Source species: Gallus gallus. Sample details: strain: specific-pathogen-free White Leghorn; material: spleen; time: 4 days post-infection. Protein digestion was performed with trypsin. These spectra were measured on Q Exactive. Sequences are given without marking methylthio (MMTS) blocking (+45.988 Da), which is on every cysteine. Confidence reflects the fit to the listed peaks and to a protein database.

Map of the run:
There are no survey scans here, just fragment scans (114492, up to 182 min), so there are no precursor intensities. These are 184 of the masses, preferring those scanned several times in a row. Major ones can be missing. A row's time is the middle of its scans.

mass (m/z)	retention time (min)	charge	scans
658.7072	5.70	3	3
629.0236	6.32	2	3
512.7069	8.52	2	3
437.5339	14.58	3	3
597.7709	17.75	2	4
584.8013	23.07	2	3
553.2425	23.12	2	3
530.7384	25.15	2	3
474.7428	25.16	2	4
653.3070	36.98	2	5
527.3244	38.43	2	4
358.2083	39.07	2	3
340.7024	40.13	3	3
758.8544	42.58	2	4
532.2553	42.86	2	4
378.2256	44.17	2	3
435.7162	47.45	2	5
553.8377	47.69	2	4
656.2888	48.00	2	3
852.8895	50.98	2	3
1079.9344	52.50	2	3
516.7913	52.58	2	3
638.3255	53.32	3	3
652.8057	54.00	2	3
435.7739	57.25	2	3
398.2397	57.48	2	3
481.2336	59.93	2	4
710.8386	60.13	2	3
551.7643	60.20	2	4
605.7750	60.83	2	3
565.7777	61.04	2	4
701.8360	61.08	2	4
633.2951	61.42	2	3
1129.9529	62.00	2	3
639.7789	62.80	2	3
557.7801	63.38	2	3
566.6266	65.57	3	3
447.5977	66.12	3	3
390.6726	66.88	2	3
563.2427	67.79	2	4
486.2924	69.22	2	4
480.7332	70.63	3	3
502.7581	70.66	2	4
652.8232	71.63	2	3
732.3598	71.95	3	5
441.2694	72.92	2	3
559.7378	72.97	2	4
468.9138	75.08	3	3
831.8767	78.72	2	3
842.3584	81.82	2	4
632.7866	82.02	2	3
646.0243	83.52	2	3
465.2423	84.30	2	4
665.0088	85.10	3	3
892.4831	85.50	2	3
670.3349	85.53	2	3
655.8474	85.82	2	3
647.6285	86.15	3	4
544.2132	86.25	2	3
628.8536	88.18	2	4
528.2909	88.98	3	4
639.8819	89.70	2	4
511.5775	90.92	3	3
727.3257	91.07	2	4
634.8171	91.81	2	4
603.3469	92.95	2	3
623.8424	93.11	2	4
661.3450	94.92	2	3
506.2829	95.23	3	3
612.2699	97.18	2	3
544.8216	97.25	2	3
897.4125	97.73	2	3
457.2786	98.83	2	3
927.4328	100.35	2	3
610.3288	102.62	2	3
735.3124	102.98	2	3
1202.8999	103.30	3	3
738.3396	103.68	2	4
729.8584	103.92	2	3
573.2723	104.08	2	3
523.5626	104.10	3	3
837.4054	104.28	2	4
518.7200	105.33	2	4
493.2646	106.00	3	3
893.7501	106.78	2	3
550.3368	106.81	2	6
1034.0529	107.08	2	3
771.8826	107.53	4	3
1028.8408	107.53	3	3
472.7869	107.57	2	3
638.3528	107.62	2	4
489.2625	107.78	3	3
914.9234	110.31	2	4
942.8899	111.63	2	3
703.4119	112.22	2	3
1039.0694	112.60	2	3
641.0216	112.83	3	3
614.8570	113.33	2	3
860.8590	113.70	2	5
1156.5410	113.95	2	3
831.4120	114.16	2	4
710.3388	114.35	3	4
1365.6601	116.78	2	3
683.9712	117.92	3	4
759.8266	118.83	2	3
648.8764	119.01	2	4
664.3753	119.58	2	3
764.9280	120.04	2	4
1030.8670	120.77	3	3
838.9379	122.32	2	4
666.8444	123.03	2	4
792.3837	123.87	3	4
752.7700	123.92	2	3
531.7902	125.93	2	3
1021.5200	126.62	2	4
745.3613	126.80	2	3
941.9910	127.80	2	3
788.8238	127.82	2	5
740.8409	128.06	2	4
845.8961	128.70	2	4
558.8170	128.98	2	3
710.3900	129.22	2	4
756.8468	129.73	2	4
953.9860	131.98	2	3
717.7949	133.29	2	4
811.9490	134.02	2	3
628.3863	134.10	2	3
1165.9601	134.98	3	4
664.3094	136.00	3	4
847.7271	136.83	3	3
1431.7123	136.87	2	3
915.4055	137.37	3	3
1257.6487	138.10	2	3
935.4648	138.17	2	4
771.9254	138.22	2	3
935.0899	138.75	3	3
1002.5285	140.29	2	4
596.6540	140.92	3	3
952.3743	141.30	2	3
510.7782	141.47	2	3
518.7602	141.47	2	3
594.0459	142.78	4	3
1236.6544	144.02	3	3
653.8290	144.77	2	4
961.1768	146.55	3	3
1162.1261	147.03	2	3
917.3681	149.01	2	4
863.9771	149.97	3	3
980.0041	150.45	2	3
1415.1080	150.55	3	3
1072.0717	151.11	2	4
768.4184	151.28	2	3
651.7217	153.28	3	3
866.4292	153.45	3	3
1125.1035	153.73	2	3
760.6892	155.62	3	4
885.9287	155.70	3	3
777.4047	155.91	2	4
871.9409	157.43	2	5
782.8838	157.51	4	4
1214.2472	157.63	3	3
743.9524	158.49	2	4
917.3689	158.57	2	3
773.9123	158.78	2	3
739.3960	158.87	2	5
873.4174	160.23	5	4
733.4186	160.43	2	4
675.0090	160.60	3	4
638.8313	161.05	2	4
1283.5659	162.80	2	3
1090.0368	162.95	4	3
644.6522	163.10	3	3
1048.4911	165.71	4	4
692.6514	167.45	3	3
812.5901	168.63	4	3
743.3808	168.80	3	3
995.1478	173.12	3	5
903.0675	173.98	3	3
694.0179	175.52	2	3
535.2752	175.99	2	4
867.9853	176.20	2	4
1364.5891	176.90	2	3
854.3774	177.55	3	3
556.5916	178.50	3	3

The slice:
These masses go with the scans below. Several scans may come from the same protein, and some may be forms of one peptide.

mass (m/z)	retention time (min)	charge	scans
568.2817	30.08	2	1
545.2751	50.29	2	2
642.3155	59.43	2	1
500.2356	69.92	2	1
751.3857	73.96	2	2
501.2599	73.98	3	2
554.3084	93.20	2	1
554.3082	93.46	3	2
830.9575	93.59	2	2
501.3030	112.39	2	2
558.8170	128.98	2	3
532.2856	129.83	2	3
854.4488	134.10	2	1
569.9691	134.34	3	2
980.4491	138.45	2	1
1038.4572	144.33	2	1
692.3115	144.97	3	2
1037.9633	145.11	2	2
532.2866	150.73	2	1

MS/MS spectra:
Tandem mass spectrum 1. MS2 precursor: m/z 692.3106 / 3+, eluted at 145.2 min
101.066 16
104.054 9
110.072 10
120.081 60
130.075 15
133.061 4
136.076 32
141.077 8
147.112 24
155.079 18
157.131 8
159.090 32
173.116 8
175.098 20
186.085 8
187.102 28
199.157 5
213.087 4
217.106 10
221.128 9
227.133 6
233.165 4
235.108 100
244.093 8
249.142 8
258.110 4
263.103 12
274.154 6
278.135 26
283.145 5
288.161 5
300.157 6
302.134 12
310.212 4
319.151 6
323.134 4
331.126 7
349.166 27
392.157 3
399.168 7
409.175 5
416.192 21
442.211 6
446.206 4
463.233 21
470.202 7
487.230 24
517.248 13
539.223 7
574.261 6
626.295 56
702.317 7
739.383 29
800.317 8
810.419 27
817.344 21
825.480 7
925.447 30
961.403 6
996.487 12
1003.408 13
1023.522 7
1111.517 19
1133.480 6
Peak identities: 104.054 = imm. M, 120.081 = imm. F, 136.076 = imm. Y, 147.112 = y1, 175.098 = y3 2+, 235.108 = a2, 244.093 = int. QD, 258.110 = int. ADA, 263.103 = b2, 300.157 = int. DAL, 331.126 = int. SQD, 399.168 = b4-H2O, 416.192 = int. PGFN, 446.206 = y4-NH3, 463.233 = y4, 487.230 = int. PGFNA, 574.261 = int. PGFNAS, 626.295 = y5, 739.383 = y6, 810.419 = y7, 925.447 = y8, 996.487 = y9, 1111.517 = y10
Leading candidate: DFPGFNASQDADALYNAMK
Confidence: 0.99
Not ruled out: none close
Source protein: Annexin (Q6B344)

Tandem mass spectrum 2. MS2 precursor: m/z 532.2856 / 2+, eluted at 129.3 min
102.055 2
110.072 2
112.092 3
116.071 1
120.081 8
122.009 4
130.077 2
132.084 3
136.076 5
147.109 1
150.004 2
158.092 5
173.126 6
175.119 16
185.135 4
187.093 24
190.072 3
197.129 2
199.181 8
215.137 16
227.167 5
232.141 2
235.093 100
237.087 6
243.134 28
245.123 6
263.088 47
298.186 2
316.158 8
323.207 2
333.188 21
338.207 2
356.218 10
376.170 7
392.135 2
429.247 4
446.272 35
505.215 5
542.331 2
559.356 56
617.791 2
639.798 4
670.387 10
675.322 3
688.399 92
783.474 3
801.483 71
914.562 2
Peak identities: 102.055 = imm. E, 122.009 = a1, 158.092 = y1-NH3, 175.119 = y1, 215.137 = int. IE-CO, 235.093 = a2, 243.134 = int. IE, 245.123 = y2-NH3, 263.088 = b2, 316.158 = y3-NH3, 333.188 = y3, 338.207 = int. LIE-H2O, 356.218 = int. LIE, 376.170 = b3, 429.247 = y4-NH3, 446.272 = y4, 505.215 = b4, 542.331 = y5-NH3, 559.356 = y5, 670.387 = y6-H2O, 688.399 = y6, 783.474 = y7-H2O, 801.483 = y7, 914.562 = y8
Leading candidate: CLIEILASR
Confidence: 0.99
Not ruled out: none close
Source protein: Annexin (Q6B344)

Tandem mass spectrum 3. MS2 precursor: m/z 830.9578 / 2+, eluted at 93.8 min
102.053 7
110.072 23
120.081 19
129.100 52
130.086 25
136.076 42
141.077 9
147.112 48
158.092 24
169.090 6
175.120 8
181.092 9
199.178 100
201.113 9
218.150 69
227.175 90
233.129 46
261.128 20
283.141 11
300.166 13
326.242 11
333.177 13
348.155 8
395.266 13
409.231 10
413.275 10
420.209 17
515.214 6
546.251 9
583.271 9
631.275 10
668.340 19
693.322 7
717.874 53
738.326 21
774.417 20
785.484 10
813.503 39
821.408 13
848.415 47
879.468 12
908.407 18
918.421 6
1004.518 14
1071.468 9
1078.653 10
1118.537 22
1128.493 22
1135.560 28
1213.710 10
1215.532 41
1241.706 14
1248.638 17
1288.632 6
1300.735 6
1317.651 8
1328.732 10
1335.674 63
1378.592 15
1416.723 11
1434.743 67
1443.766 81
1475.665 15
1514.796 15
Peak identities: 130.086 = y1-NH3, 136.076 = imm. Y, 147.112 = y1, 199.178 = a2, 218.150 = y2, 227.175 = b2, 326.242 = b3, 333.177 = y3, 395.266 = b4-H2O, 413.275 = b4, 420.209 = y4, 583.271 = y5, 631.275 = int. PPAYSD, 668.340 = y12 2+, 717.874 = y13 2+, 774.417 = y14 2+, 813.503 = b7, 848.415 = y8, 1004.518 = y9, 1078.653 = b10, 1118.537 = y10-NH3, 1135.560 = y10, 1213.710 = a11, 1241.706 = b11, 1248.638 = y11, 1317.651 = y12-H2O, 1328.732 = b12, 1335.674 = y12, 1416.723 = y13-H2O, 1434.743 = y13, 1443.766 = b13, 1514.796 = b14
Leading candidate: LIVSLMRPPAYSDAK
Confidence: 0.99
Not ruled out: none close
Source protein: Annexin (Q6B344)
Apparently also in the isolation window: NAPYSGYSGAFHCLK, charge 2, m/z 830.87; its peaks: 283.141 = b3, 546.251 = y4, 693.322 = y5, 908.407 = y8, 1071.468 = y9, 1128.493 = y10, 1215.532 = y11, 1378.592 = y12

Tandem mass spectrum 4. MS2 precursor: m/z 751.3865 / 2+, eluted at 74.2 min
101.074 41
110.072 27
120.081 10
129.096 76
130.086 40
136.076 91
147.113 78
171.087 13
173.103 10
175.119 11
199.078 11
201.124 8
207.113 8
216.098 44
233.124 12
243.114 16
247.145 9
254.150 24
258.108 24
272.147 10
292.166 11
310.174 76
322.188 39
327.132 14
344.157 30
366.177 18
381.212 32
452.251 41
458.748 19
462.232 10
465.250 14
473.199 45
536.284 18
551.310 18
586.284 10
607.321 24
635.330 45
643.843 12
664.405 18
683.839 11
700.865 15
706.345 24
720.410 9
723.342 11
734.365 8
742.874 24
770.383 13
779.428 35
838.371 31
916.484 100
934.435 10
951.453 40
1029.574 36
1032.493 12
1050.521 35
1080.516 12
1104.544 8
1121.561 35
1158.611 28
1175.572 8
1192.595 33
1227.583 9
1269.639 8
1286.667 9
Peak identities: 110.072 = imm. H, 130.086 = y1-NH3, 136.076 = imm. Y, 147.113 = y1, 216.098 = b2, 258.108 = int. QE, 292.166 = y2-H2O, 310.174 = y2, 327.132 = b3-NH3, 344.157 = b3, 366.177 = int. IHD, 381.212 = y3, 452.251 = y4, 458.748 = y8 2+, 473.199 = b4, 586.284 = b5, 635.330 = y11-NH3 2+, 643.843 = y11 2+, 664.405 = y6, 700.865 = y12 2+, 723.342 = b6, 742.874 = prec-NH3 2+, 779.428 = y7, 838.371 = b7, 916.484 = y8, 934.435 = b8-NH3, 951.453 = b8, 1029.574 = y9, 1050.521 = b9, 1104.544 = b10-NH3, 1121.561 = b10, 1158.611 = y10, 1175.572 = b11-NH3, 1192.595 = b11, 1269.639 = y11-NH3, 1286.667 = y11
Leading candidate: TNQEIHDLVAAYK
Confidence: 0.99
Not ruled out: none close
Source protein: Annexin (Q6B344)

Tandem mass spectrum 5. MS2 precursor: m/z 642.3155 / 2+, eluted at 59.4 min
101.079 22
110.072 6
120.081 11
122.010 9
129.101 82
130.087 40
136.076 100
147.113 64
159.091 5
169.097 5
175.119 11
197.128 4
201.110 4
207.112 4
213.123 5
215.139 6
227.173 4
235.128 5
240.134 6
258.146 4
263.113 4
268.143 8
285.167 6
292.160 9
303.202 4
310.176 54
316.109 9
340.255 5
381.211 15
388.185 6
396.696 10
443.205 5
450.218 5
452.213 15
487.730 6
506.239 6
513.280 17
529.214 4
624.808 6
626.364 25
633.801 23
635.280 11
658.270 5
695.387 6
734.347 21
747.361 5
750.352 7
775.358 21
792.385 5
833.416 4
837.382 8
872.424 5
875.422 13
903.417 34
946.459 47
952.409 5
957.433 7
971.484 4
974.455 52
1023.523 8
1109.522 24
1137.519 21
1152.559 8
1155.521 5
Peak identities: 129.101 = y1-H2O, 130.087 = y1-NH3, 136.076 = imm. Y, 147.113 = y1, 268.143 = b2-NH3, 285.167 = b2, 310.176 = y2, 381.211 = y3, 388.185 = b6 2+, 443.205 = b7-H2O 2+, 452.213 = b7 2+, 487.730 = b8 2+, 513.280 = b4, 626.364 = b5, 633.801 = prec-NH3 2+, 658.270 = y5, 747.361 = a6, 775.358 = b6, 875.422 = a7, 903.417 = b7, 946.459 = a8, 957.433 = b8-NH3, 974.455 = b8, 1109.522 = a9, 1137.519 = b9
Leading candidate: QRVEICQAYK
Confidence: 0.99
Not ruled out: none close
Source protein: Annexin (Q6B344)

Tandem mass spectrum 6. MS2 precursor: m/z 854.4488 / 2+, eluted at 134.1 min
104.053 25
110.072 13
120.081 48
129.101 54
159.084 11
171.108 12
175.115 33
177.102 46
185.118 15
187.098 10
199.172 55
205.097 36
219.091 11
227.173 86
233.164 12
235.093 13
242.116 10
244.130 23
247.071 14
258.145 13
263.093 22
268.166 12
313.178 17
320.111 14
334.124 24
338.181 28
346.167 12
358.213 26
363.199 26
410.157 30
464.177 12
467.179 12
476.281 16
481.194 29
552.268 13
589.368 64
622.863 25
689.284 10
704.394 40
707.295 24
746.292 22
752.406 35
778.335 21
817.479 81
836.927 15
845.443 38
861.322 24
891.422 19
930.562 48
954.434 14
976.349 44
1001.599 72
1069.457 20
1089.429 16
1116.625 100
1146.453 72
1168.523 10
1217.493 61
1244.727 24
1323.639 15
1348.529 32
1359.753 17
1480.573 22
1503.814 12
Peak identities: 120.081 = imm. F, 177.102 = a2, 205.097 = b2, 244.130 = int. DK, 363.199 = y3, 464.177 = b5, 476.281 = y4, 589.368 = y5, 622.863 = y11 2+, 689.284 = b7-H2O, 704.394 = y6, 707.295 = b7, 752.406 = y14 2+, 778.335 = b8, 817.479 = y7, 845.443 = prec-H2O 2+, 891.422 = b9, 930.562 = y8, 1001.599 = y9, 1116.625 = y10, 1244.727 = y11, 1359.753 = y12, 1503.814 = y14
Leading candidate: GFGSDKDAILDLITSR
Confidence: 0.99
Not ruled out: none close
Source protein: Annexin (Q6B344)
Apparently also in the isolation window: LLMMAGIDDCYTSAR, charge 2, m/z 853.37; its peaks: 358.213 = b3, 746.292 = y6, 861.322 = y7, 976.349 = y8, 1089.429 = y9, 1146.453 = y10, 1217.493 = y11, 1348.529 = y12

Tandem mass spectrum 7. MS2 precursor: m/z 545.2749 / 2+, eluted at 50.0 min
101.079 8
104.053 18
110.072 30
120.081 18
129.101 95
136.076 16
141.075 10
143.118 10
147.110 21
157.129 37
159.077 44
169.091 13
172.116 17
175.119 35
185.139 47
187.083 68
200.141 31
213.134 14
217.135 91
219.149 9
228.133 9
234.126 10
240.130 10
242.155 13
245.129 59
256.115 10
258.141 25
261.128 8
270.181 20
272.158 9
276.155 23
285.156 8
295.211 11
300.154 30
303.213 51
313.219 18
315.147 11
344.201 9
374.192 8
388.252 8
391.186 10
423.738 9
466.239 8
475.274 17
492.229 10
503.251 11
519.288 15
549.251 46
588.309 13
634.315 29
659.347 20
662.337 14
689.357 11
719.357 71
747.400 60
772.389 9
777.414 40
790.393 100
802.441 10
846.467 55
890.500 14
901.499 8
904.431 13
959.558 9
Peak identities: 129.101 = y1-H2O, 147.110 = y1, 159.077 = a2, 228.133 = int. GIG, 258.141 = y2-H2O, 272.158 = a3, 276.155 = y2, 300.154 = b3, 391.186 = y3, 492.229 = y4, 549.251 = y5, 662.337 = y6, 719.357 = y7, 772.389 = y8-H2O, 790.393 = y8
Leading candidate: DAIAGIGTDEK
Confidence: 0.99
Not ruled out: none close
Source protein: Annexin (Q6B344)
Apparently also in the isolation window: MLVLDTDKR, charge 2, m/z 545.80; its peaks: 175.119 = y1, 303.213 = y2, 344.201 = b3, 519.288 = y4, 634.315 = y5, 747.400 = y6, 846.467 = y7

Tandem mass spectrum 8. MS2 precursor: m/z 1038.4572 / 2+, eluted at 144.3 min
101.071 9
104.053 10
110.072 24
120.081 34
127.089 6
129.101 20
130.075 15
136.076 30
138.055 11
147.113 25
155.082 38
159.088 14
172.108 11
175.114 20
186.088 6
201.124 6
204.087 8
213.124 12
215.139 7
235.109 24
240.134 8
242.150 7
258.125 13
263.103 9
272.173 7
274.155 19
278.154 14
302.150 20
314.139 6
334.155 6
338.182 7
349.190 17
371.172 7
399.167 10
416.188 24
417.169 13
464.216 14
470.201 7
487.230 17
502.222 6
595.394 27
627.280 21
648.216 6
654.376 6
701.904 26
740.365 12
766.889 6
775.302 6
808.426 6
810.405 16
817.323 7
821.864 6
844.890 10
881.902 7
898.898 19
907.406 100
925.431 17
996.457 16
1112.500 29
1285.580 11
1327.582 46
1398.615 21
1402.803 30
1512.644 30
Compared with scan 1, the neutral mass is about 0.99 Da heavier. Shared peaks include that scan's b2 and y1. Moved by the same mass: that scan's y4 to 464.216, y5 to 627.280, y6 to 740.365, y10 to 1112.500.
Peak identities: 101.071 = imm. Q, 104.053 = imm. M, 120.081 = imm. F, 129.101 = y1-H2O, 136.076 = imm. Y, 147.113 = y1, 155.082 = int. PG, 186.088 = int. NA, 235.109 = a2, 263.103 = b2, 278.154 = y2, 302.150 = int. FPG, 349.190 = y3, 399.167 = b4-H2O, 464.216 = y4, 487.230 = int. PGFNA, 627.280 = y5, 740.365 = y6, 821.864 = y15-NH3 2+, 898.898 = y17-NH3 2+, 907.406 = y17 2+, 1112.500 = y10, 1327.582 = y12, 1398.615 = y13, 1512.644 = y14
Leading candidate: DFPGFNASQDADALYN(+0.98)AMK
Confidence: 0.99
Not ruled out: none close
Source protein: Annexin (Q6B344)

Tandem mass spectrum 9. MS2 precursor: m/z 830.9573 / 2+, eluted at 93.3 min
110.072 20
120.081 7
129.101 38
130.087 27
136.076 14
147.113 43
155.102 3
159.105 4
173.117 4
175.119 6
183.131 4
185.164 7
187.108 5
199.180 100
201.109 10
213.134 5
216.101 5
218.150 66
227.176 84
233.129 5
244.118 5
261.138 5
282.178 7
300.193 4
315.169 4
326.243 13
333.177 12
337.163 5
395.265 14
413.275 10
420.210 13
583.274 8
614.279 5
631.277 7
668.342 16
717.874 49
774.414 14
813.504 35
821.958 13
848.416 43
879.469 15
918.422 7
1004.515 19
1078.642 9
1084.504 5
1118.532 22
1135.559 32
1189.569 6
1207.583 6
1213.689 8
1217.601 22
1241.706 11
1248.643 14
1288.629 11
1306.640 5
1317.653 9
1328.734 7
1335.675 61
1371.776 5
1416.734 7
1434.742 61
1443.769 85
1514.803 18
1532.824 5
Same precursor as scan 3. Shared peaks include that scan's y9, y10, y11, y12, y12 2+, y13, y13 2+ and y14 2+.
Peak identities: 129.101 = y1-H2O, 130.087 = y1-NH3, 136.076 = imm. Y, 147.113 = y1, 187.108 = int. VS, 199.180 = a2, 218.150 = y2, 227.176 = b2, 300.193 = int. IVS, 315.169 = y3-H2O, 326.243 = b3, 333.177 = y3, 395.265 = b4-H2O, 413.275 = b4, 420.210 = y4, 583.274 = y5, 631.277 = int. PPAYSD, 668.342 = y12 2+, 717.874 = y13 2+, 774.414 = y14 2+, 813.504 = b7, 821.958 = prec-H2O 2+, 848.416 = y8, 1004.515 = y9, 1078.642 = b10, 1118.532 = y10-NH3, 1135.559 = y10, 1241.706 = b11, 1248.643 = y11, 1317.653 = y12-H2O, 1328.734 = b12, 1335.675 = y12, 1416.734 = y13-H2O, 1434.742 = y13, 1443.769 = b13, 1514.803 = b14
Leading candidate: LIVSLMRPPAYSDAK
Confidence: 0.99
Not ruled out: none close
Source protein: Annexin (Q6B344)

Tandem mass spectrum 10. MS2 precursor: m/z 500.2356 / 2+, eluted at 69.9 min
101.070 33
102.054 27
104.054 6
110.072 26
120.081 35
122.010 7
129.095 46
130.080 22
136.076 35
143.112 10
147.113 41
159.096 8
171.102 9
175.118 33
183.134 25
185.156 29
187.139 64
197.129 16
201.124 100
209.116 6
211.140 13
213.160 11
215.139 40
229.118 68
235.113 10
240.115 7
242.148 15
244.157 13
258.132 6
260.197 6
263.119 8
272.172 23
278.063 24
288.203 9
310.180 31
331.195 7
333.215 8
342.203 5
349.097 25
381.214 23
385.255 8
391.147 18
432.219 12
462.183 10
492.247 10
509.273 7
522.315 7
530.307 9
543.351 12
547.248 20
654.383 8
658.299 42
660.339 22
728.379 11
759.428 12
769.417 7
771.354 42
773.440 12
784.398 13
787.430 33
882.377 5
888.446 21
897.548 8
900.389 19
Compared with scan 5, the neutral mass is about 284.16 Da lighter. The peaks in common include scan 5's y1, y2 and y3. Shifted by that mass: that scan's b4 to 229.118 (b2 here), b5 to 342.203 (b3 here).
Peak identities: 101.070 = imm. Q, 102.054 = imm. E, 136.076 = imm. Y, 147.113 = y1, 201.124 = a2, 229.118 = b2, 310.180 = y2, 342.203 = b3, 381.214 = y3, 391.147 = int. ICQ, 462.183 = int. ICQA, 492.247 = y4-NH3, 509.273 = y4, 771.354 = y6, 900.389 = y7
Leading candidate: VEICQAYK
Confidence: 0.99
Not ruled out: none close
Source protein: Annexin (Q6B344)

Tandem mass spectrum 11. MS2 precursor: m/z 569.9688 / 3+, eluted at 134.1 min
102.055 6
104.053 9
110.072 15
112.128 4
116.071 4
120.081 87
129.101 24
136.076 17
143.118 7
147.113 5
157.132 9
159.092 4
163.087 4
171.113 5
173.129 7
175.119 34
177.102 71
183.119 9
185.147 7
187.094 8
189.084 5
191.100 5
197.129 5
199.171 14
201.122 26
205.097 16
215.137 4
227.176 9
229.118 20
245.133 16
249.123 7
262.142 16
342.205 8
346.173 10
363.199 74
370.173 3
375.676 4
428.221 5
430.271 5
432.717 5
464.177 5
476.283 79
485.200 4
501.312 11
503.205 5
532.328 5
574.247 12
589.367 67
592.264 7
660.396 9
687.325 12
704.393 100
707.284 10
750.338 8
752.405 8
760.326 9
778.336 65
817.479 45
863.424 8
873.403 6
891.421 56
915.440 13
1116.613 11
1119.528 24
The same neutral mass as scan 6, at another charge and at about the same time. Shared peaks include scan 6's b8, b9, y3, y4, y5, y6, y7 and y14 2+.
Peak identities: 120.081 = imm. F, 175.119 = y1, 177.102 = a2, 197.129 = int. IT-H2O, 201.122 = int. LD-CO, 205.097 = b2, 215.137 = int. IT, 227.176 = int. IL, 229.118 = int. LD, 342.205 = int. ILD, 346.173 = y3-NH3, 363.199 = y3, 464.177 = b5, 476.283 = y4, 589.367 = y5, 704.393 = y6, 750.338 = a8, 752.405 = y14 2+, 760.326 = b8-H2O, 778.336 = b8, 817.479 = y7, 863.424 = a9, 873.403 = b9-H2O, 891.421 = b9, 1119.528 = b11
Leading candidate: GFGSDKDAILDLITSR
Confidence: 0.99
Not ruled out: none close
Source protein: Annexin (Q6B344)

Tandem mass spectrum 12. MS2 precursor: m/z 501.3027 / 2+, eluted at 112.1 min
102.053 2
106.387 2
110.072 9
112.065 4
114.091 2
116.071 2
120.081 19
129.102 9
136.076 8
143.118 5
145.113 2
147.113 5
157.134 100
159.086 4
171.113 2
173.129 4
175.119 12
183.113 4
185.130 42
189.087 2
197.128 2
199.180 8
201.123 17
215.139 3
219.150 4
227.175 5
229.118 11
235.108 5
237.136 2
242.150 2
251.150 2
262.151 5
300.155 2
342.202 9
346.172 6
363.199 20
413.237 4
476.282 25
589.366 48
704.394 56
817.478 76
Relative to scan 6, the neutral mass is about 706.29 Da lighter. Recurring here: scan 6's y3, y4, y5, y6 and y7. Moved by the same mass: scan 6's b9 to 185.130 (b2 here).
Peak identities: 157.134 = a2, 175.119 = y1, 185.130 = b2, 189.087 = int. TS, 197.128 = int. IT-H2O, 199.180 = int. IL-CO, 201.123 = int. LD-CO, 215.139 = int. IT, 227.175 = int. IL, 229.118 = int. LD, 262.151 = y2, 342.202 = int. ILD, 346.172 = y3-NH3, 363.199 = y3, 413.237 = b4, 476.282 = y4, 589.366 = y5, 704.394 = y6, 817.478 = y7
Leading candidate: AILDLITSR
Confidence: 0.99
Not ruled out: none close
Source protein: Annexin (Q6B344)

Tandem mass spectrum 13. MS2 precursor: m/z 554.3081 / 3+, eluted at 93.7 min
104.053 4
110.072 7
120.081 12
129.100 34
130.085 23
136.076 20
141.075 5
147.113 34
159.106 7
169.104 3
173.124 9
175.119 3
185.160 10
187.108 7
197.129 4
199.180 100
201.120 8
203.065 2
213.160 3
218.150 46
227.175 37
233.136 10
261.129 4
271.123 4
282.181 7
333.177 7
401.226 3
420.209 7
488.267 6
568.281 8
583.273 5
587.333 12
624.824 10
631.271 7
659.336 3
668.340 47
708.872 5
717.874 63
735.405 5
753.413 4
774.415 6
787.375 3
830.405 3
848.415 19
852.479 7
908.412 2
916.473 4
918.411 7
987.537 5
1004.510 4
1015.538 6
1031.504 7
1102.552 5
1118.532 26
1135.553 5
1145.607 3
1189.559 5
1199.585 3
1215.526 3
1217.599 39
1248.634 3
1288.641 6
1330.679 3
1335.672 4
The same neutral mass as scan 3, in a different charge state and at about the same time. Recurring here: scan 3's y8, y9, y10, y11, y12, y12 2+, y13 2+ and y14 2+.
Peak identities: 104.053 = imm. M, 130.085 = y1-NH3, 136.076 = imm. Y, 147.113 = y1, 187.108 = int. VS, 199.180 = a2, 203.065 = int. SD, 213.160 = int. IV, 218.150 = y2, 227.175 = b2, 333.177 = y3, 420.209 = y4, 488.267 = int. SLMR, 568.281 = y10 2+, 583.273 = y5, 624.824 = y11 2+, 631.271 = int. PPAYSD, 659.336 = y12-H2O 2+, 668.340 = y12 2+, 708.872 = y13-H2O 2+, 717.874 = y13 2+, 774.415 = y14 2+, 830.405 = y8-H2O, 848.415 = y8, 1004.510 = y9, 1118.532 = y10-NH3, 1135.553 = y10, 1248.634 = y11, 1335.672 = y12
Leading candidate: LIVSLMRPPAYSDAK
Confidence: 0.99
Not ruled out: none close
Source protein: Annexin (Q6B344)

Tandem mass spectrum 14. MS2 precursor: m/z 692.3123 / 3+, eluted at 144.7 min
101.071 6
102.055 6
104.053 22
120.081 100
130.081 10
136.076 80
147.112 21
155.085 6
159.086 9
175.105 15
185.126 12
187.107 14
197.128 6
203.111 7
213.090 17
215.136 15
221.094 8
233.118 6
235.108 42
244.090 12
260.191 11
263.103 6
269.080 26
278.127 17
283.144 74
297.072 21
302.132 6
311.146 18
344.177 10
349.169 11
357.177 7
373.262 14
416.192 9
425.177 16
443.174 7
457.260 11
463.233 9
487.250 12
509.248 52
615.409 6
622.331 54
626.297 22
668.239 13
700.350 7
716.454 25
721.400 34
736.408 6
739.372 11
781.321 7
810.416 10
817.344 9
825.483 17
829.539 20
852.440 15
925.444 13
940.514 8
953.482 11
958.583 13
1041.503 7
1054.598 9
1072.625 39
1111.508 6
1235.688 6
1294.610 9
The same precursor as scan 1. Recurring here: that scan's b2, y1, y4, y5, y7, y8 and y10.
Peak identities: 101.071 = imm. Q, 104.053 = imm. M, 120.081 = imm. F, 136.076 = imm. Y, 147.112 = y1, 235.108 = a2, 263.103 = b2, 416.192 = int. PGFN, 463.233 = y4, 626.297 = y5, 810.416 = y7, 925.444 = y8, 1111.508 = y10
Leading candidate: DFPGFNASQDADALYNAMK
Confidence: 0.90
Not ruled out: none close
Source protein: Annexin (Q6B344)
Apparently also in the isolation window: FYNELTEILLK, charge 2, m/z 691.88; its peaks: 615.409 = y5, 716.454 = y6, 829.539 = y7, 958.583 = y8, 1072.625 = y9, 1235.688 = y10

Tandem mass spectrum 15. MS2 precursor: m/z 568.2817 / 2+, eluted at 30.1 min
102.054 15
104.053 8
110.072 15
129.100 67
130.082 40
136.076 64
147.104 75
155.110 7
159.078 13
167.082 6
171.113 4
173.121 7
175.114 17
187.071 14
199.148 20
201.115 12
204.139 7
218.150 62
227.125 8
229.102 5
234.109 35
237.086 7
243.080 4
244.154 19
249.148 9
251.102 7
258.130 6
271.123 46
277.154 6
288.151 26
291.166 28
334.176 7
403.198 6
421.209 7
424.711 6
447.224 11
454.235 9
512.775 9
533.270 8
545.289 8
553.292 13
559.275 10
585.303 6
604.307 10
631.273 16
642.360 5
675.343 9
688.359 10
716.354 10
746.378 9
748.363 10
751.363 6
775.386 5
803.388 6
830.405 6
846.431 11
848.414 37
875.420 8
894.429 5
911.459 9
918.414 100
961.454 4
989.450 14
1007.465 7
Compared with scan 9, this peptide measures about 525.35 Da lighter. Shared peaks include scan 9's y2 and y8. Moved by the same mass: scan 9's b7 to 288.151 (b2 here), b10 to 553.292 (b5 here), b11 to 716.354 (b6 here), b12 to 803.388 (b7 here), b13 to 918.414 (b8 here).
Peak identities: 104.053 = imm. M, 136.076 = imm. Y, 218.150 = y2, 271.123 = b2-NH3, 288.151 = b2, 424.711 = y8 2+, 553.292 = b5, 559.275 = prec-H2O 2+, 631.273 = int. PPAYSD, 688.359 = a6, 716.354 = b6, 751.363 = y7, 803.388 = b7, 830.405 = y8-H2O, 848.414 = y8, 918.414 = b8, 961.454 = a9, 989.450 = b9
Leading candidate: MRPPAYSDAK
Confidence: 0.99
Not ruled out: none close
Source protein: Annexin (Q6B344)

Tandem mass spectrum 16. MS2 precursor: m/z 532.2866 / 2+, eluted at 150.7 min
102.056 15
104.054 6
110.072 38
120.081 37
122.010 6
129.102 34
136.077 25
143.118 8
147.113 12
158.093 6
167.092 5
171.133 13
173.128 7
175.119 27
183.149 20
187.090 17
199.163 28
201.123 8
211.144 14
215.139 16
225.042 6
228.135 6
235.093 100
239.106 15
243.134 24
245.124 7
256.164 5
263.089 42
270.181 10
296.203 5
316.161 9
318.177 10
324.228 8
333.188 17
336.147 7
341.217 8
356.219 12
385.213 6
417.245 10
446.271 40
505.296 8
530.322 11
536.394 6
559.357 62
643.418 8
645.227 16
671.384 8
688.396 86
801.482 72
Same precursor as scan 2, but 21 min later. Shared peaks include scan 2's b2, y1, y3, y4, y5, y6 and y7.
Peak identities: 102.056 = imm. E, 122.010 = a1, 158.093 = y1-NH3, 175.119 = y1, 215.139 = int. IE-CO, 235.093 = a2, 243.134 = int. IE, 245.124 = y2-NH3, 263.089 = b2, 316.161 = y3-NH3, 333.188 = y3, 356.219 = int. LIE, 446.271 = y4, 559.357 = y5, 688.396 = y6, 801.482 = y7
Leading candidate: CLIEILASR
Confidence: 0.99
Not ruled out: none close
Source protein: Annexin (Q6B344)

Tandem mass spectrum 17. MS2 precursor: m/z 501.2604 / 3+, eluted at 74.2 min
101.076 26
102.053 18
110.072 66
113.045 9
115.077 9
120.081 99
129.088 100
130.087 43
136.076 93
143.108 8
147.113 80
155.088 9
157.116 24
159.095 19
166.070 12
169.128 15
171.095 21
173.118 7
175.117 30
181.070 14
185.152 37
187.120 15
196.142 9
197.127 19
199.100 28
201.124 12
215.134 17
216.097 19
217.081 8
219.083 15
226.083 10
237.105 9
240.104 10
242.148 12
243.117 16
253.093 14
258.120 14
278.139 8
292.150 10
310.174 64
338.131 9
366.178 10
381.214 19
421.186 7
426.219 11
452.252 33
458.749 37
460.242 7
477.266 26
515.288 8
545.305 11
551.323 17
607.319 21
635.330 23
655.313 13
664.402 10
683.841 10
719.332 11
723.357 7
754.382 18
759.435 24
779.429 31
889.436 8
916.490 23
Same neutral mass as scan 4, in a different charge state and at about the same time. Recurring here: scan 4's y1, y2, y3, y4, y6, y7, y8 and y8 2+.
Peak identities: 110.072 = imm. H, 130.087 = y1-NH3, 136.076 = imm. Y, 147.113 = y1, 216.097 = b2, 242.148 = int. VAA, 310.174 = y2, 366.178 = int. IHD, 381.214 = y3, 452.252 = y4, 458.749 = y8 2+, 515.288 = y9 2+, 551.323 = y5, 635.330 = y11-NH3 2+, 664.402 = y6, 779.429 = y7, 916.490 = y8
Leading candidate: TNQEIHDLVAAYK
Confidence: 0.99
Not ruled out: none close
Source protein: Annexin (Q6B344)

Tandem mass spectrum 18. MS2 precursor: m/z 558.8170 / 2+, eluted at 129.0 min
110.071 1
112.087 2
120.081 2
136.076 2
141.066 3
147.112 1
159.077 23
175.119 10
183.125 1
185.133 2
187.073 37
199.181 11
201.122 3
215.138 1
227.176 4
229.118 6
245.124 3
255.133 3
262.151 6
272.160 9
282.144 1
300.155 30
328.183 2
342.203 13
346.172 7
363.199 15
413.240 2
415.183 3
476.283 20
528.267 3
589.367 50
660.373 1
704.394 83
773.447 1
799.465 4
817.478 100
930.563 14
Relative to scan 12, the neutral mass is about 115.03 Da heavier. Shared peaks include scan 12's y1, y2, y3, y4, y5, y6 and y7. Shifted by that mass: that scan's b2 to 300.155 (b3 here), b4 to 528.267 (b5 here).
Peak identities: 112.087 = imm. R-NH3, 159.077 = a2, 175.119 = y1, 187.073 = b2, 199.181 = int. IL-CO, 201.122 = int. LD-CO, 215.138 = int. IT, 227.176 = int. IL, 229.118 = int. LD, 245.124 = y2-NH3, 262.151 = y2, 272.160 = a3, 282.144 = b3-H2O, 300.155 = b3, 342.203 = int. ILD, 346.172 = y3-NH3, 363.199 = y3, 413.240 = b4, 476.283 = y4, 528.267 = b5, 589.367 = y5, 704.394 = y6, 799.465 = y7-H2O, 817.478 = y7, 930.563 = y8
Leading candidate: DAILDLITSR
Confidence: 0.99
Not ruled out: none close
Source protein: Annexin (Q6B344)

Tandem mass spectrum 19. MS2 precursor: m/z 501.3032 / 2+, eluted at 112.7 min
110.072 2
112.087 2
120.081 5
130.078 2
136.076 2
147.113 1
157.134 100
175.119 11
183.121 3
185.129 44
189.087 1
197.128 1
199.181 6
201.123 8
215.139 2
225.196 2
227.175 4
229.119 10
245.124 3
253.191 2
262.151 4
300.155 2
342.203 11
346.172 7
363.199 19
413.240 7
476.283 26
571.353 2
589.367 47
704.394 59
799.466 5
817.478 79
Same precursor as scan 12. The peaks in common include that scan's b4, y1, y2, y3, y4, y5, y6 and y7.
Peak identities: 112.087 = imm. R-NH3, 157.134 = a2, 175.119 = y1, 185.129 = b2, 189.087 = int. TS, 197.128 = int. IT-H2O, 199.181 = int. IL-CO, 201.123 = int. LD-CO, 215.139 = int. IT, 227.175 = int. IL, 229.119 = int. LD, 245.124 = y2-NH3, 262.151 = y2, 342.203 = int. ILD, 346.172 = y3-NH3, 363.199 = y3, 413.240 = b4, 476.283 = y4, 571.353 = y5-H2O, 589.367 = y5, 704.394 = y6, 799.466 = y7-H2O, 817.478 = y7
Leading candidate: AILDLITSR
Confidence: 0.99
Not ruled out: none close
Source protein: Annexin (Q6B344)

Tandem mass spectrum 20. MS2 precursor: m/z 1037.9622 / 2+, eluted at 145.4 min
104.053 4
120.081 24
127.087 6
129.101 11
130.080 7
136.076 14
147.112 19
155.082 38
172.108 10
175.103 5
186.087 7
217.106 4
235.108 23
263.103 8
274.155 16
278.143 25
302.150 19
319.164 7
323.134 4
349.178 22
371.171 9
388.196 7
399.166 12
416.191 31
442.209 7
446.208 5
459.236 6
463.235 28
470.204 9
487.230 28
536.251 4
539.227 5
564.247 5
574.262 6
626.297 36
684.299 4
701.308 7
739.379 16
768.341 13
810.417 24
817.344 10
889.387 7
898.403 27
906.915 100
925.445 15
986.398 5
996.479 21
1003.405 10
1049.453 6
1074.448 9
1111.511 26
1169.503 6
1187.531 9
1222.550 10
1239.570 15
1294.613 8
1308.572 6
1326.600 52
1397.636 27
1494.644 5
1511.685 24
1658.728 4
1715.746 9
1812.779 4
Same neutral mass as scan 1, in a different charge state and at about the same time. The peaks in common include scan 1's y1, y4, y5, y6, y7, y8, y9 and y10.
Peak identities: 104.053 = imm. M, 120.081 = imm. F, 127.087 = int. PG-CO, 129.101 = y1-H2O, 136.076 = imm. Y, 147.112 = y1, 155.082 = int. PG, 186.087 = int. NA, 235.108 = a2, 263.103 = b2, 302.150 = int. FPG, 399.166 = b4-H2O, 416.191 = int. PGFN, 446.208 = y4-NH3, 463.235 = y4, 487.230 = int. PGFNA, 536.251 = a5, 564.247 = b5, 574.262 = int. PGFNAS, 626.297 = y5, 739.379 = y6, 810.417 = y7, 898.403 = y17-NH3 2+, 906.915 = y17 2+, 925.445 = y8, 996.479 = y9, 1111.511 = y10, 1222.550 = y11-NH3, 1239.570 = y11, 1308.572 = y12-H2O, 1326.600 = y12, 1397.636 = y13, 1494.644 = y14-NH3, 1511.685 = y14, 1658.728 = y15
Leading candidate: DFPGFNASQDADALYNAMK
Confidence: 0.99
Not ruled out: none close
Source protein: Annexin (Q6B344)

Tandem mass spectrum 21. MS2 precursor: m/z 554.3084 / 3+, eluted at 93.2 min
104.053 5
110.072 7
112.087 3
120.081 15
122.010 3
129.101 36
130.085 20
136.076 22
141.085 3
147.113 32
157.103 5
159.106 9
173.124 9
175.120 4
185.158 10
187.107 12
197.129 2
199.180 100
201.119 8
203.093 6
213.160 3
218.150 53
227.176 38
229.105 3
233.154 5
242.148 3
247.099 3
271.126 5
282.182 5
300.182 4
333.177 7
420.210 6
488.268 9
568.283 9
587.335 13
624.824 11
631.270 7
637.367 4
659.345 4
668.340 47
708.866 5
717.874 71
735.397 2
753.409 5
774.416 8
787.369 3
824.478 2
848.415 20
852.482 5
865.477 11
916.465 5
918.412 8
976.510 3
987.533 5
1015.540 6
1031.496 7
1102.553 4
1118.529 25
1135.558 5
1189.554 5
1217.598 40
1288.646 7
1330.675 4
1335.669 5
The same precursor as scan 13. Recurring here: scan 13's y8, y10, y10 2+, y11 2+, y12, y12 2+, y13 2+ and y14 2+.
Peak identities: 104.053 = imm. M, 112.087 = imm. R-NH3, 129.101 = y1-H2O, 130.085 = y1-NH3, 136.076 = imm. Y, 147.113 = y1, 187.107 = int. VS, 199.180 = a2, 213.160 = int. IV, 218.150 = y2, 227.176 = b2, 333.177 = y3, 420.210 = y4, 488.268 = int. SLMR, 568.283 = y10 2+, 624.824 = y11 2+, 631.270 = int. PPAYSD, 668.340 = y12 2+, 708.866 = y13-H2O 2+, 717.874 = y13 2+, 774.416 = y14 2+, 848.415 = y8, 1118.529 = y10-NH3, 1135.558 = y10, 1335.669 = y12
Leading candidate: LIVSLMRPPAYSDAK
Confidence: 0.99
Not ruled out: none close
Source protein: Annexin (Q6B344)

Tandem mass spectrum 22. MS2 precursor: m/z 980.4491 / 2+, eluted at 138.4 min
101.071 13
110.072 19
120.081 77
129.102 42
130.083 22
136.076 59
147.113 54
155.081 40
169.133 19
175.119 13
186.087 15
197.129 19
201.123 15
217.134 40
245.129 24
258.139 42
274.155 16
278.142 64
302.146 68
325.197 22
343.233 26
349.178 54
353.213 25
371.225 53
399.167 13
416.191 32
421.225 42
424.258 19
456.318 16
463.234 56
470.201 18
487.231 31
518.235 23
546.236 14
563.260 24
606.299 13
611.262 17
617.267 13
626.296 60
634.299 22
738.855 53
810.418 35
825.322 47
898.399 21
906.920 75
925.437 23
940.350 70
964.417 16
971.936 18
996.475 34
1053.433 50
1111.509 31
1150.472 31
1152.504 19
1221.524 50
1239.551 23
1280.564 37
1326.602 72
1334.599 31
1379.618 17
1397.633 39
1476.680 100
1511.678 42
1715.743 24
Against scan 20, this peptide measures about 115.03 Da lighter. Recurring here: scan 20's y8, y9, y10, y11, y12, y13, y14 and y17 2+.
Peak identities: 101.071 = imm. Q, 120.081 = imm. F, 129.102 = y1-H2O, 136.076 = imm. Y, 147.113 = y1, 155.081 = int. PG, 186.087 = int. NA, 217.134 = a2, 245.129 = b2, 274.155 = a3, 302.146 = b3, 416.191 = int. PGFN, 463.234 = y4, 487.231 = int. PGFNA, 546.236 = b5-NH3, 563.260 = b5, 606.299 = a6, 617.267 = b6-NH3, 626.296 = y5, 634.299 = b6, 810.418 = y7, 898.399 = y17-NH3 2+, 906.920 = y17 2+, 925.437 = y8, 964.417 = b9, 971.936 = prec-NH3 2+, 996.475 = y9, 1111.509 = y10, 1150.472 = b11, 1221.524 = b12, 1239.551 = y11, 1326.602 = y12, 1334.599 = b13, 1379.618 = y13-H2O, 1397.633 = y13, 1511.678 = y14
Leading candidate: FPGFNASQDADALYNAMK
Confidence: 0.99
Not ruled out: none close
Source protein: Annexin (Q6B344)

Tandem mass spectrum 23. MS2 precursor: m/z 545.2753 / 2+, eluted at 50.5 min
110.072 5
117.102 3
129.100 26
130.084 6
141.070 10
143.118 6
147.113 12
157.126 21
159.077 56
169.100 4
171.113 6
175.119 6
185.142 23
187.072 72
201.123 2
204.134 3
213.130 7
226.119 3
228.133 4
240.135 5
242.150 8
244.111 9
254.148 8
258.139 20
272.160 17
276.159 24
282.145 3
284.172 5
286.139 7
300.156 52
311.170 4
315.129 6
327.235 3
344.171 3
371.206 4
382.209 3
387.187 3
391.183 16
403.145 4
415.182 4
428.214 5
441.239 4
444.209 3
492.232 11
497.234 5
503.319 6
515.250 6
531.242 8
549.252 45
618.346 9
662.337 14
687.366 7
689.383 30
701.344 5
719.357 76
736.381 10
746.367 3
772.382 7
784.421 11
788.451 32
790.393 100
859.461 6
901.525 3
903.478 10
Same precursor as scan 7. Recurring here: that scan's y1, y2, y3, y4, y5, y6, y7 and y8.
Peak identities: 130.084 = y1-NH3, 143.118 = int. GI-CO, 147.113 = y1, 159.077 = a2, 171.113 = int. GI, 187.072 = b2, 228.133 = int. GIG, 242.150 = int. IAG, 272.160 = a3, 276.159 = y2, 282.145 = b3-H2O, 300.156 = b3, 387.187 = y8-NH3 2+, 391.183 = y3, 403.145 = int. GTDE, 428.214 = b5, 492.232 = y4, 531.242 = y5-H2O, 549.252 = y5, 662.337 = y6, 701.344 = y7-H2O, 719.357 = y7, 772.382 = y8-H2O, 790.393 = y8, 903.478 = y9
Leading candidate: DAIAGIGTDEK
Confidence: 0.99
Not ruled out: none close
Source protein: Annexin (Q6B344)

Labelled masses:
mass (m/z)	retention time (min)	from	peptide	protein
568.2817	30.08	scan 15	MRPPAYSDAK	Annexin (Q6B344)
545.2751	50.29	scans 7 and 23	DAIAGIGTDEK	Annexin (Q6B344)
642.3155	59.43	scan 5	QRVEICQAYK	Annexin (Q6B344)
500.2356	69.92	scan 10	VEICQAYK	Annexin (Q6B344)
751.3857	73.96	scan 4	TNQEIHDLVAAYK	Annexin (Q6B344)
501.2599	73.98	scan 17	TNQEIHDLVAAYK	Annexin (Q6B344)
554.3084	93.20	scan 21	LIVSLMRPPAYSDAK	Annexin (Q6B344)
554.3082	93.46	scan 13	LIVSLMRPPAYSDAK	Annexin (Q6B344)
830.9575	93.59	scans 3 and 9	LIVSLMRPPAYSDAK	Annexin (Q6B344)
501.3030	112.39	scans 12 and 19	AILDLITSR	Annexin (Q6B344)
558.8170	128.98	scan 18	DAILDLITSR	Annexin (Q6B344)
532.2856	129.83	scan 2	CLIEILASR	Annexin (Q6B344)
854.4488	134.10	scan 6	GFGSDKDAILDLITSR	Annexin (Q6B344)
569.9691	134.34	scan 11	GFGSDKDAILDLITSR	Annexin (Q6B344)
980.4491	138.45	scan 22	FPGFNASQDADALYNAMK	Annexin (Q6B344)
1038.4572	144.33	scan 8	DFPGFNASQDADALYN(+0.98)AMK	Annexin (Q6B344)
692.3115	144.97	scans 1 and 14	DFPGFNASQDADALYNAMK	Annexin (Q6B344)
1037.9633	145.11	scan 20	DFPGFNASQDADALYNAMK	Annexin (Q6B344)
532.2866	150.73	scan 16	CLIEILASR	Annexin (Q6B344)

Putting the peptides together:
- Scans 1, 2, 3, 4, 5, 6, 7, 8, 9, 10, 11, 12, 13, 14, 15, 16, 17, 18, 19, 20, 21, 22 and 23: 12 peptides of Annexin (Q6B344). These scans cover residues 14-48, 52-61, 83-97 and 101-133 of its 672 residues.